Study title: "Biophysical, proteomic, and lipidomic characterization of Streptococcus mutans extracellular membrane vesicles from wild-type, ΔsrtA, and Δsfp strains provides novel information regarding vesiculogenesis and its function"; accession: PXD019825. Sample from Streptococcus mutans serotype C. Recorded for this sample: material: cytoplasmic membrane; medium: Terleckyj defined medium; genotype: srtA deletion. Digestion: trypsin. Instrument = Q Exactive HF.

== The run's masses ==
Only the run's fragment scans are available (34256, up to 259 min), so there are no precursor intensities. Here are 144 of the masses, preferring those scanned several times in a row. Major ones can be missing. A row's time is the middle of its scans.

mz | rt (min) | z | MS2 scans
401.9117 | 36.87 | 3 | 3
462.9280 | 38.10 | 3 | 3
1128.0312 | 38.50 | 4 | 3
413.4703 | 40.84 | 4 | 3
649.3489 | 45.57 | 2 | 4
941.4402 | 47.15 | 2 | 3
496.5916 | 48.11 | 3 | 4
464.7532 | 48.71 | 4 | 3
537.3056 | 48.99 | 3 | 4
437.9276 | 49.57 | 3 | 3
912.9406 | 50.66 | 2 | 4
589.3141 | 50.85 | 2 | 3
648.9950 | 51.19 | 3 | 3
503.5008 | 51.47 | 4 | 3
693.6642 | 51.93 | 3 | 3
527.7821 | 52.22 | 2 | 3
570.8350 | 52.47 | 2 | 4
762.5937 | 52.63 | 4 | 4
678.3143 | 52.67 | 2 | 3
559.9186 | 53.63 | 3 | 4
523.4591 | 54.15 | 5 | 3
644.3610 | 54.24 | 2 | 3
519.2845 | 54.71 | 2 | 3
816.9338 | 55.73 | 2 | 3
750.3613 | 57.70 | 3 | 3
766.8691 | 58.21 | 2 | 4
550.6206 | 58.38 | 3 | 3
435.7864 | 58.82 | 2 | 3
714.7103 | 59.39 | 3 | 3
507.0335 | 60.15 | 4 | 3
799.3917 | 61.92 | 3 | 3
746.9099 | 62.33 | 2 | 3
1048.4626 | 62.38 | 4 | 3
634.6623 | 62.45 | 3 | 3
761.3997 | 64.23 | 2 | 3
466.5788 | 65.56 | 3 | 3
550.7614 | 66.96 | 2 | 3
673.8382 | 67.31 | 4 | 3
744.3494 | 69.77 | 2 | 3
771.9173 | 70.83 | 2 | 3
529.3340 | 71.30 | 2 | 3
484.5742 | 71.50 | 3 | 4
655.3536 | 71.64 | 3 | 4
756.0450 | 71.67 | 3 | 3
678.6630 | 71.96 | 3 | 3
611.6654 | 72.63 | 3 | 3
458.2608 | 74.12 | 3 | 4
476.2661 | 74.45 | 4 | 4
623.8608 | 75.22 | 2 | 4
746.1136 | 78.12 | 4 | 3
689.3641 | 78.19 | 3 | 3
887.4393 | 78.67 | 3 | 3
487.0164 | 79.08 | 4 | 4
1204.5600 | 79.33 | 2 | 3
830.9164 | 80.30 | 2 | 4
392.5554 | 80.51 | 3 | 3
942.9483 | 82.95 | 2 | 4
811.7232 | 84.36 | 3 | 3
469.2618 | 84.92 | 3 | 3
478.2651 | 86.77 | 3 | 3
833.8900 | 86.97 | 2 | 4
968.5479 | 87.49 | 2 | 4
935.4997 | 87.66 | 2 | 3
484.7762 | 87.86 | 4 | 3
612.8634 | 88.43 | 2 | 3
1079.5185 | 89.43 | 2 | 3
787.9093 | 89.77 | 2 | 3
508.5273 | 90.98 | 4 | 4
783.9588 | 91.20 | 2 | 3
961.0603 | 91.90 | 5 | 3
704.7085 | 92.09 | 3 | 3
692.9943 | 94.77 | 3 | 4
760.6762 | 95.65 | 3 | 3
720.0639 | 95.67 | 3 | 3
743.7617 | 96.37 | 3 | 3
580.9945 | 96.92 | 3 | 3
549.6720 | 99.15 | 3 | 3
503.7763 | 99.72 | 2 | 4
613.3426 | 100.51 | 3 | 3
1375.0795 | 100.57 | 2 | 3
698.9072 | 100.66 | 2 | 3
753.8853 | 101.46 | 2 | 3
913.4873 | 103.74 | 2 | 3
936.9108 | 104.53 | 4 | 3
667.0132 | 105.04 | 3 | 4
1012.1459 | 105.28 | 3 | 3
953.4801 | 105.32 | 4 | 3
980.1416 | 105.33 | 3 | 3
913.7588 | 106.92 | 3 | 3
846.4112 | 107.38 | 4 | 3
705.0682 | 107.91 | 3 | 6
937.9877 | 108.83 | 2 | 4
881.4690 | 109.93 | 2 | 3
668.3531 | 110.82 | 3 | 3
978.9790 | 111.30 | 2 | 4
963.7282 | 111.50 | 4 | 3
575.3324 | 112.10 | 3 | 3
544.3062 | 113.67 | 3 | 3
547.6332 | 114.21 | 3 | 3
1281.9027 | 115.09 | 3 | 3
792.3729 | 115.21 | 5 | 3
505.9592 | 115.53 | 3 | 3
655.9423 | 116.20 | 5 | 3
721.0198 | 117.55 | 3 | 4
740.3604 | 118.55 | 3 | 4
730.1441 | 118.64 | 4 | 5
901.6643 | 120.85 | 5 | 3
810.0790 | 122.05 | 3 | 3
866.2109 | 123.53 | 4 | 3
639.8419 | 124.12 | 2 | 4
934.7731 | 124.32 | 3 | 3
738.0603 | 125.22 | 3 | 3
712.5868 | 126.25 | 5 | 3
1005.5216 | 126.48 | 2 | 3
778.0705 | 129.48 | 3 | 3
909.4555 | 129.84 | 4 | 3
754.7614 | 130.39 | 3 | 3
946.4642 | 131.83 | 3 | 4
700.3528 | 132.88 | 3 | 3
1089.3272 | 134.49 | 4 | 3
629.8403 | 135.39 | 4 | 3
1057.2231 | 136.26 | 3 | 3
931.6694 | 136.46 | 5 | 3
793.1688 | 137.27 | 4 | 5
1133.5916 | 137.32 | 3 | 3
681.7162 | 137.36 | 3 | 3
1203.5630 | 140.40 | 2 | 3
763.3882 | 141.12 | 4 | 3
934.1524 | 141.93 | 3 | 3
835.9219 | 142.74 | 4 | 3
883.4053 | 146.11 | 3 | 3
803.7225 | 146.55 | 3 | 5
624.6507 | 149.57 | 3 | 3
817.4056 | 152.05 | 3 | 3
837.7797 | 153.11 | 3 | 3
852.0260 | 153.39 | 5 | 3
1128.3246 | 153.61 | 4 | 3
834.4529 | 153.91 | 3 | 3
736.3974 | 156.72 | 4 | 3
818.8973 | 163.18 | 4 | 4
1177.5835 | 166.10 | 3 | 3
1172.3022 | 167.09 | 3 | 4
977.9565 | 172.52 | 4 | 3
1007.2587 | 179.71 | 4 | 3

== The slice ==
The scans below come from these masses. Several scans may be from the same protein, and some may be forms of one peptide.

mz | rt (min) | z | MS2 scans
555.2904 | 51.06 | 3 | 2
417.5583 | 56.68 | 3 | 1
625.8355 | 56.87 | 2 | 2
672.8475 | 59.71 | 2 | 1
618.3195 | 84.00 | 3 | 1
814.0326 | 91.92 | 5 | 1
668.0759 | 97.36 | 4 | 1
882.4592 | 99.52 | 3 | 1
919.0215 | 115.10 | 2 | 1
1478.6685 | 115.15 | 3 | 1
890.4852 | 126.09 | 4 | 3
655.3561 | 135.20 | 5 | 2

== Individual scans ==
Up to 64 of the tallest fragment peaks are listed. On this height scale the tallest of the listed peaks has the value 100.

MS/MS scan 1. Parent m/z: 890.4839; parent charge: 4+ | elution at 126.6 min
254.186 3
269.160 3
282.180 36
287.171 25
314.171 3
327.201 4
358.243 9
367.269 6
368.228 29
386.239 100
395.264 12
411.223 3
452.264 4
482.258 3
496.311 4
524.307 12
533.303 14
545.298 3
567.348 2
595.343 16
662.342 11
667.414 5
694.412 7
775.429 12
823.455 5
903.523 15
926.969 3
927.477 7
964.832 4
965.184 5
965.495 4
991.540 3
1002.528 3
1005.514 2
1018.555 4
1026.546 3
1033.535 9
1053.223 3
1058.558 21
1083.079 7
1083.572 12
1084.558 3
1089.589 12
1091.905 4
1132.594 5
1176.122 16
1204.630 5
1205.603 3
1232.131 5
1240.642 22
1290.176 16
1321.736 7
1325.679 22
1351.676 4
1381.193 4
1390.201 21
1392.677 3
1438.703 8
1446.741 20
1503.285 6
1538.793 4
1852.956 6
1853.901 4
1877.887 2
Peak assignments: 269.160 = b3-H2O, 282.180 = int. PAI, 287.171 = b3, 314.171 = int. LEA, 358.243 = a4, 368.228 = b4-H2O, 386.239 = b4, 395.264 = int. PAIL, 452.264 = y8(2+), 524.307 = int. PAILE, 533.303 = y5, 545.298 = y10(2+), 595.343 = int. PAILEA, 662.342 = y6, 667.414 = b7, 775.429 = y7, 903.523 = y8, 926.969 = y17(2+), 964.832 = y27(3+), 1002.528 = y28(3+), 1018.555 = y9, 1033.535 = y19(2+), 1058.558 = y30(3+), 1083.079 = y20(2+), 1083.572 = y20(2+) M+1, 1089.589 = y10, 1132.594 = y21(2+), 1176.122 = y22(2+), 1204.630 = y11, 1232.131 = y23-NH3(2+), 1240.642 = y23(2+), 1290.176 = y24(2+), 1325.679 = y25(2+), 1351.676 = y12, 1381.193 = y26-H2O(2+), 1390.201 = y26(2+), 1438.703 = y13, 1446.741 = y27(2+), 1503.285 = y28(2+), 1538.793 = y29(2+), 1852.956 = y17
First choice: SAKVPAILEAVESVVGRPAFVSFDADKLEGSLTR (99%)

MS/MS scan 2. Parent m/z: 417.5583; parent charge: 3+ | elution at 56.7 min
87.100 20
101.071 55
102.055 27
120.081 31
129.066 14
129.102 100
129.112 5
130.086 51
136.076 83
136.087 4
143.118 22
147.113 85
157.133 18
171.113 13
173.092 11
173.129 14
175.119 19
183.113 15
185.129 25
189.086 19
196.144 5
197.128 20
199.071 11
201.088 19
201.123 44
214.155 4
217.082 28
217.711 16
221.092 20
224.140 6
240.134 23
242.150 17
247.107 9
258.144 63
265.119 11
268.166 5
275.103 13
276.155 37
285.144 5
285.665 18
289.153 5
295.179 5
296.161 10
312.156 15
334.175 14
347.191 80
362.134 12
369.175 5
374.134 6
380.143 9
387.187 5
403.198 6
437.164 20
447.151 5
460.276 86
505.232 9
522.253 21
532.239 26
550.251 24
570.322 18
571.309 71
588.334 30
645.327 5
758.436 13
Peak assignments: 101.071 = immonium Q, 102.055 = immonium E, 129.102 = y1-H2O, 130.086 = y1-NH3, 136.076 = immonium Y, 143.118 = int. GL-CO, 147.113 = y1, 157.133 = int. LA-CO, 171.113 = int. GL, 173.092 = int. AE-CO, 173.129 = a2, 183.113 = b2-H2O, 185.129 = int. LA, 189.086 = int. SE-CO, 199.071 = int. SE-H2O, 201.088 = int. AE, 201.123 = b2, 214.155 = int. LQ-CO, 217.082 = int. SE, 221.092 = int. YG, 242.150 = int. LQ, 258.144 = y2-H2O, 276.155 = y2, 285.665 = y5-H2O(2+), 312.156 = b3-H2O, 334.175 = int. YGL, 347.191 = y3, 362.134 = int. SEY-H2O, 380.143 = int. SEY, 437.164 = int. SEYG, 460.276 = y4, 522.253 = a5, 532.239 = b5-H2O, 550.251 = b5, 570.322 = y5-H2O, 571.309 = y5-NH3, 588.334 = y5, 645.327 = b6-H2O, 758.436 = y7
First choice: LSEYGLQLAEK (99%)

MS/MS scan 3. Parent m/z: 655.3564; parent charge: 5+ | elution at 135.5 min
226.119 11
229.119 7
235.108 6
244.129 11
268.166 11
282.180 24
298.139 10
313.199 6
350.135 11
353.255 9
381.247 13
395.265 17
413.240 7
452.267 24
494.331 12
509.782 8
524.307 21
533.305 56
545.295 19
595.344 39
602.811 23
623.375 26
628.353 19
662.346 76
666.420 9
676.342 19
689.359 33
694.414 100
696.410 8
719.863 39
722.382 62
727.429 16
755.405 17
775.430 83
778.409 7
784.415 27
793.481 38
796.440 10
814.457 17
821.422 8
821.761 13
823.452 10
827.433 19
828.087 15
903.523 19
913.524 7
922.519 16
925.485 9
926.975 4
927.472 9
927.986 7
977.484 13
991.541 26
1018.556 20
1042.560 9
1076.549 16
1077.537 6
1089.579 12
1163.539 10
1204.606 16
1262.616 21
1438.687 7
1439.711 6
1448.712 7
Compared with scan 1, this peptide measures about 286.16 Da lighter. Recurring here: scan 1's y7, y8, y8(2+), y9, y10, y10(2+), y11 and y17(2+). Moved by the same mass: that scan's b7 to 381.247 (b4 here).
Peak assignments: 229.119 = int. VE, 235.108 = int. SF, 244.129 = int. DK, 268.166 = b3, 282.180 = int. PAI, 313.199 = int. VGR, 350.135 = int. SFD, 353.255 = a4, 381.247 = b4, 395.265 = int. PAIL, 413.240 = int. LEAV, 452.267 = y8(2+), 494.331 = b5, 509.782 = y9(2+), 524.307 = int. PAILE, 533.305 = y5, 545.295 = y10(2+), 595.344 = int. PAILEA, 602.811 = y11(2+), 623.375 = b6, 662.346 = y6, 666.420 = a7, 676.342 = y12(2+), 689.359 = y19(3+), 694.414 = b7, 719.863 = y13(2+), 722.382 = y20(3+), 755.405 = y21(3+), 775.430 = y7, 784.415 = y22(3+), 793.481 = b8, 827.433 = y23(3+), 903.523 = y8, 922.519 = b9, 926.975 = y17(2+), 927.472 = y17(2+) M+1, 991.541 = b10-H2O, 1018.556 = y9, 1089.579 = y10, 1204.606 = y11
First choice: VPAILEAVESVVGRPAFVSFDADKLEGSLTR (99%)

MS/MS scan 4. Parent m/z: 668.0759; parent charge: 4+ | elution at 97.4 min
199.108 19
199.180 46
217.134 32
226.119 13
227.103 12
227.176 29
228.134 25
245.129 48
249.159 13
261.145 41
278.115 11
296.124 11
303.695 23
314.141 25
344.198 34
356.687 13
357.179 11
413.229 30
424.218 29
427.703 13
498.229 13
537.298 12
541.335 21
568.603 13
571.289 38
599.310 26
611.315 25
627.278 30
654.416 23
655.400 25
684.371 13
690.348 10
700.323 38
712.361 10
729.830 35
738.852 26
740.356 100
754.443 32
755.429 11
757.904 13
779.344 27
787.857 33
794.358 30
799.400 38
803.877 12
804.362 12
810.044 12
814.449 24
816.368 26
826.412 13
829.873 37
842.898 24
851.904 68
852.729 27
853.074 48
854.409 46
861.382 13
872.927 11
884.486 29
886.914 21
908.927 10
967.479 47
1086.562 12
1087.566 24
Peak assignments: 424.218 = y3, 498.229 = int. PERD, 571.289 = y4, 611.315 = b5, 700.323 = y5, 712.361 = a6, 738.852 = y12(2+), 740.356 = b6, 794.358 = b13(2+), 799.400 = y6, 829.873 = b14(2+), 842.898 = y14-H2O(2+), 851.904 = y14(2+), 852.729 = y21(3+), 908.927 = y15(2+), 967.479 = b8
First choice: LPERDEINPEINEALVVEFYNK, carrying a potassium ion in place of a proton (+37.956 Da) at an undetermined site (90%)

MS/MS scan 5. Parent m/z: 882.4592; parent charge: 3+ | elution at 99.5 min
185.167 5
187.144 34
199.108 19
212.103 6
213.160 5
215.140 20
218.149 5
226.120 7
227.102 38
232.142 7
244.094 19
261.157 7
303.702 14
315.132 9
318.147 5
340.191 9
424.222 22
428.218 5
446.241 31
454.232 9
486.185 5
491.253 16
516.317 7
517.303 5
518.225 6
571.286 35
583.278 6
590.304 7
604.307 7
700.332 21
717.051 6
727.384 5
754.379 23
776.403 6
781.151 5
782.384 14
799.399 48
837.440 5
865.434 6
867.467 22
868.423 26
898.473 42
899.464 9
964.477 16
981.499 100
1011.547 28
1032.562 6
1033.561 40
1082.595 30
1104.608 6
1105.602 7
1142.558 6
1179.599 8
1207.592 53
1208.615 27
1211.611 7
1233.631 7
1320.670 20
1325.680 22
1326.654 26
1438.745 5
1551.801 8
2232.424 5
Peak assignments: 185.167 = int. LV-CO, 199.108 = int. PE-CO, 212.103 = int. NP, 213.160 = int. LV, 227.102 = int. PE, 244.094 = int. NE, 261.157 = y2, 315.132 = int. NEA, 340.191 = b3, 424.222 = y3, 428.218 = int. INEA, 454.232 = int. INPE, 491.253 = b8(2+), 571.286 = y4, 583.278 = int. PEINE, 604.307 = b10(2+), 700.332 = y5, 754.379 = b6, 782.384 = b13(2+), 799.399 = y6, 865.434 = b15-H2O(2+), 867.467 = b7, 898.473 = y7, 964.477 = b8-NH3, 981.499 = b8, 1011.547 = y8, 1082.595 = y9, 1179.599 = a10, 1207.592 = b10, 1211.611 = y10, 1320.670 = b11, 1325.680 = y11, 1438.745 = y12
First choice: LPERDE[+14.0157]INPEINEALVVEFYNK (40%) / LPERD[+14.0157]EINPEINEALVVEFYNK (20%) / LPE[+14.0157]RDEINPEINEALVVEFYNK (20%) / LPER[+14.0157]DEINPEINEALVVEFYNK (10%)
The site of the modification is ambiguous.

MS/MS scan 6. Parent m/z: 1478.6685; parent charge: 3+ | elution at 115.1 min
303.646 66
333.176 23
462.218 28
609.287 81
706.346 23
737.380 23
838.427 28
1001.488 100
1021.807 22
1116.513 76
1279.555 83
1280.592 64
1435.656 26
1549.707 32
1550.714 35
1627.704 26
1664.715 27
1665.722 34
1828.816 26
Peak assignments: none
First choice: unidentified

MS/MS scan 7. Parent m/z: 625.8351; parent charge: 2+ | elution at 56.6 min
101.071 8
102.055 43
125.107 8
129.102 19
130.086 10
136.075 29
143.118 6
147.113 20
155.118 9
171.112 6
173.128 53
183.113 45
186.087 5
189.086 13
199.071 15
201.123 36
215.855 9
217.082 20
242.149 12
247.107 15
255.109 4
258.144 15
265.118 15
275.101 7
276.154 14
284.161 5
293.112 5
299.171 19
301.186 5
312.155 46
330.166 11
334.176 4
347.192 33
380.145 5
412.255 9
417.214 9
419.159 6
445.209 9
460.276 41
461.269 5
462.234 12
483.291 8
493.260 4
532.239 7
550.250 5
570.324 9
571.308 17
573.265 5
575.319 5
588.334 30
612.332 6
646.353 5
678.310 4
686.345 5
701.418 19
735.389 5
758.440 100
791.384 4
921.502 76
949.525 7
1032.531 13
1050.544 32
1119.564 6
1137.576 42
The same neutral mass as scan 2, at another charge and at about the same time. Shared peaks include scan 2's b2, b5, y1, y2, y3, y4, y5 and y7.
Peak assignments: 101.071 = immonium Q, 102.055 = immonium E, 129.102 = y1-H2O, 130.086 = y1-NH3, 136.075 = immonium Y, 143.118 = int. GL-CO, 147.113 = y1, 171.112 = int. GL, 173.128 = a2, 183.113 = b2-H2O, 189.086 = int. SE-CO, 199.071 = int. SE-H2O, 201.123 = b2, 217.082 = int. SE, 242.149 = int. LQ, 258.144 = y2-H2O, 265.118 = int. EY-CO, 275.101 = int. EY-H2O, 276.154 = y2, 293.112 = int. EY, 299.171 = int. GLQ, 312.155 = b3-H2O, 330.166 = b3, 334.176 = int. YGL, 347.192 = y3, 380.145 = int. SEY, 412.255 = int. GLQL, 460.276 = y4, 462.234 = int. YGLQ, 532.239 = b5-H2O, 550.250 = b5, 570.324 = y5-H2O, 571.308 = y5-NH3, 588.334 = y5, 701.418 = y6, 758.440 = y7, 791.384 = b7, 921.502 = y8, 1032.531 = y9-H2O, 1050.544 = y9, 1119.564 = y10-H2O, 1137.576 = y10
First choice: LSEYGLQLAEK (99%)

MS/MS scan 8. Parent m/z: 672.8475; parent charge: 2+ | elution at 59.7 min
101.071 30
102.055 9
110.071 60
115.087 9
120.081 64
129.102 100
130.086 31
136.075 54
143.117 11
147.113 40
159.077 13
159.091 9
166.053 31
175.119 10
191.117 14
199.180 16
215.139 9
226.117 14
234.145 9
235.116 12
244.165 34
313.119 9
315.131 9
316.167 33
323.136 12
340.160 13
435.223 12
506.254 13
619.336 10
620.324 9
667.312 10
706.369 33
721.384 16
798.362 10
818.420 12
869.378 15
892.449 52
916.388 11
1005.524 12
Peak assignments: 101.071 = immonium Q, 129.102 = y1-H2O, 130.086 = y1-NH3, 147.113 = y1, 159.091 = immonium W, 234.145 = y2, 323.136 = b3-NH3, 340.160 = b3, 435.223 = y4, 506.254 = y5, 619.336 = y6, 706.369 = y7, 892.449 = y8, 1005.524 = y9
First choice: NPQLWSLASNSK (99%)

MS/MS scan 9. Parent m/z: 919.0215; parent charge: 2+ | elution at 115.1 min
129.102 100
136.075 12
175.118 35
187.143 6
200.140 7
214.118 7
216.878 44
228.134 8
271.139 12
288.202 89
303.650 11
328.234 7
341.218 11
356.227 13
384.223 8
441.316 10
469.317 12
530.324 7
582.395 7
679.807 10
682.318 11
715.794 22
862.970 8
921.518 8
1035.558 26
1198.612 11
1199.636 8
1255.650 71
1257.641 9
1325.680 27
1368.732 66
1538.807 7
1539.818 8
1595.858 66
Peak assignments: 136.075 = immonium Y, 175.118 = y1, 228.134 = int. GGI, 328.234 = a4, 341.218 = int. GGIL, 356.227 = b4, 441.316 = a5, 469.317 = b5, 530.324 = y4, 582.395 = b6, 921.518 = y7, 1035.558 = y8, 1198.612 = y9, 1255.650 = y10, 1368.732 = y11, 1595.858 = y14
First choice: IKGGILGYNFMLLLER (98%)

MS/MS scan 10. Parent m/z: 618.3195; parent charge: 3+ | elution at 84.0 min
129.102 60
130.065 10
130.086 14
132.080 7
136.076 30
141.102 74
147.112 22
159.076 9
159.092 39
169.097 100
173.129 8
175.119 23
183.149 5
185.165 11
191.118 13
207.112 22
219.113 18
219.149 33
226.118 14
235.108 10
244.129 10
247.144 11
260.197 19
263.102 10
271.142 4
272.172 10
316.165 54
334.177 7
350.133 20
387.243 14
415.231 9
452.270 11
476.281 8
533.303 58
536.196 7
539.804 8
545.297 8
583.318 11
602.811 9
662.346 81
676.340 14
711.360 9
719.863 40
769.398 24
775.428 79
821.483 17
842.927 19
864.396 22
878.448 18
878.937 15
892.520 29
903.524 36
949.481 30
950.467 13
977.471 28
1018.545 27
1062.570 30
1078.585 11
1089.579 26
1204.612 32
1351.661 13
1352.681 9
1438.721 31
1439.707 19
Against scan 3, this peptide measures about 1419.81 Da lighter. The peaks in common include that scan's y8(2+), y9, y10, y10(2+), y11, y11(2+), y12(2+) and y13(2+).
Peak assignments: 141.102 = a2, 169.097 = b2, 175.119 = y1, 191.118 = int. AF-CO, 207.112 = int. SF-CO, 219.113 = int. AF, 219.149 = int. FV-CO, 235.108 = int. SF, 244.129 = int. DK, 247.144 = int. FV, 263.102 = int. FD, 316.165 = b3, 334.177 = int. FVS, 350.133 = int. SFD, 415.231 = b4, 452.270 = y8(2+), 476.281 = y4, 533.303 = y5, 545.297 = y10(2+), 602.811 = y11(2+), 662.346 = y6, 676.340 = y12(2+), 719.863 = y13(2+), 769.398 = y14(2+), 775.428 = y7, 842.927 = y15(2+), 878.448 = y16(2+), 903.524 = y8, 1018.545 = y9, 1089.579 = y10, 1204.612 = y11, 1438.721 = y13
First choice: PAFVSFDADKLEGSLTR (99%)

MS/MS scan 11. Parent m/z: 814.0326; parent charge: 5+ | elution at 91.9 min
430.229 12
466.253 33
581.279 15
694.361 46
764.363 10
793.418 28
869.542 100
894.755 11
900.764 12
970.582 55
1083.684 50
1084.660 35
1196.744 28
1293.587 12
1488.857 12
Peak assignments: none
First choice: no peptide assigned

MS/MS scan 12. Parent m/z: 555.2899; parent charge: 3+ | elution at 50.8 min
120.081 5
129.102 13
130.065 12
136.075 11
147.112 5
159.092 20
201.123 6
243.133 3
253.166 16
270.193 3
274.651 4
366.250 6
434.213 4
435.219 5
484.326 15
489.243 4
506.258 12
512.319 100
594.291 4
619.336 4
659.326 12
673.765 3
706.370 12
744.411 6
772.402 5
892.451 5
Compared with scan 8, the neutral mass is about 319.17 Da heavier. The peaks in common include scan 8's y1, y4, y5, y6, y7 and y8. Shifted by that mass: scan 8's b3 to 659.326 (b5 here).
Peak assignments: 129.102 = y1-H2O, 136.075 = immonium Y, 147.112 = y1, 159.092 = immonium W, 434.213 = b3, 435.219 = y4, 506.258 = y5, 619.336 = y6, 659.326 = b5, 706.370 = y7, 744.411 = a6, 772.402 = b6, 892.451 = y8
First choice: YRNPQLWSLASNSK (99%)

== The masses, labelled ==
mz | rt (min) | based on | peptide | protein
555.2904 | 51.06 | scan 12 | YRNPQLWSLASNSK | Transmembrane protein (Q8DRZ1)
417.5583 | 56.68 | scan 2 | LSEYGLQLAEK | rpsD
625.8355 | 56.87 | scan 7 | LSEYGLQLAEK | rpsD
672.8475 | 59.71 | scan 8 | NPQLWSLASNSK | Transmembrane protein (Q8DRZ1)
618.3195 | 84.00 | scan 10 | PAFVSFDADKLEGSLTR | rpsD
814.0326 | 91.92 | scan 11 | no label | -
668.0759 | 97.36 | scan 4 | LPERDEINPEINEALVVEFYNK, carrying a potassium ion in place of a proton (+37.956 Da) at an undetermined site | rpsD
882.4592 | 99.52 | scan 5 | LPERDE[+14.0157]INPEINEALVVEFYNK (site uncertain) | rpsD
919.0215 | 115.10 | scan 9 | IKGGILGYNFMLLLER | rpsD
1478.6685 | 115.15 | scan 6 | no label | -
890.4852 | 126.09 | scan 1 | SAKVPAILEAVESVVGRPAFVSFDADKLEGSLTR | rpsD
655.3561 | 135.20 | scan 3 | VPAILEAVESVVGRPAFVSFDADKLEGSLTR | rpsD

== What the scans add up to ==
- Scans 1, 2, 3, 4, 5, 7, 9 and 10: 6 peptides of Small ribosomal subunit protein uS4 (rpsD, P59133). These scans cover residues 44-54, 78-93 and 146-201 of its 203 residues.
- Scans 8 and 12: 2 peptides of Transmembrane protein (SMU_2064c, Q8DRZ1). These scans cover residues 769-782 of its 932 residues.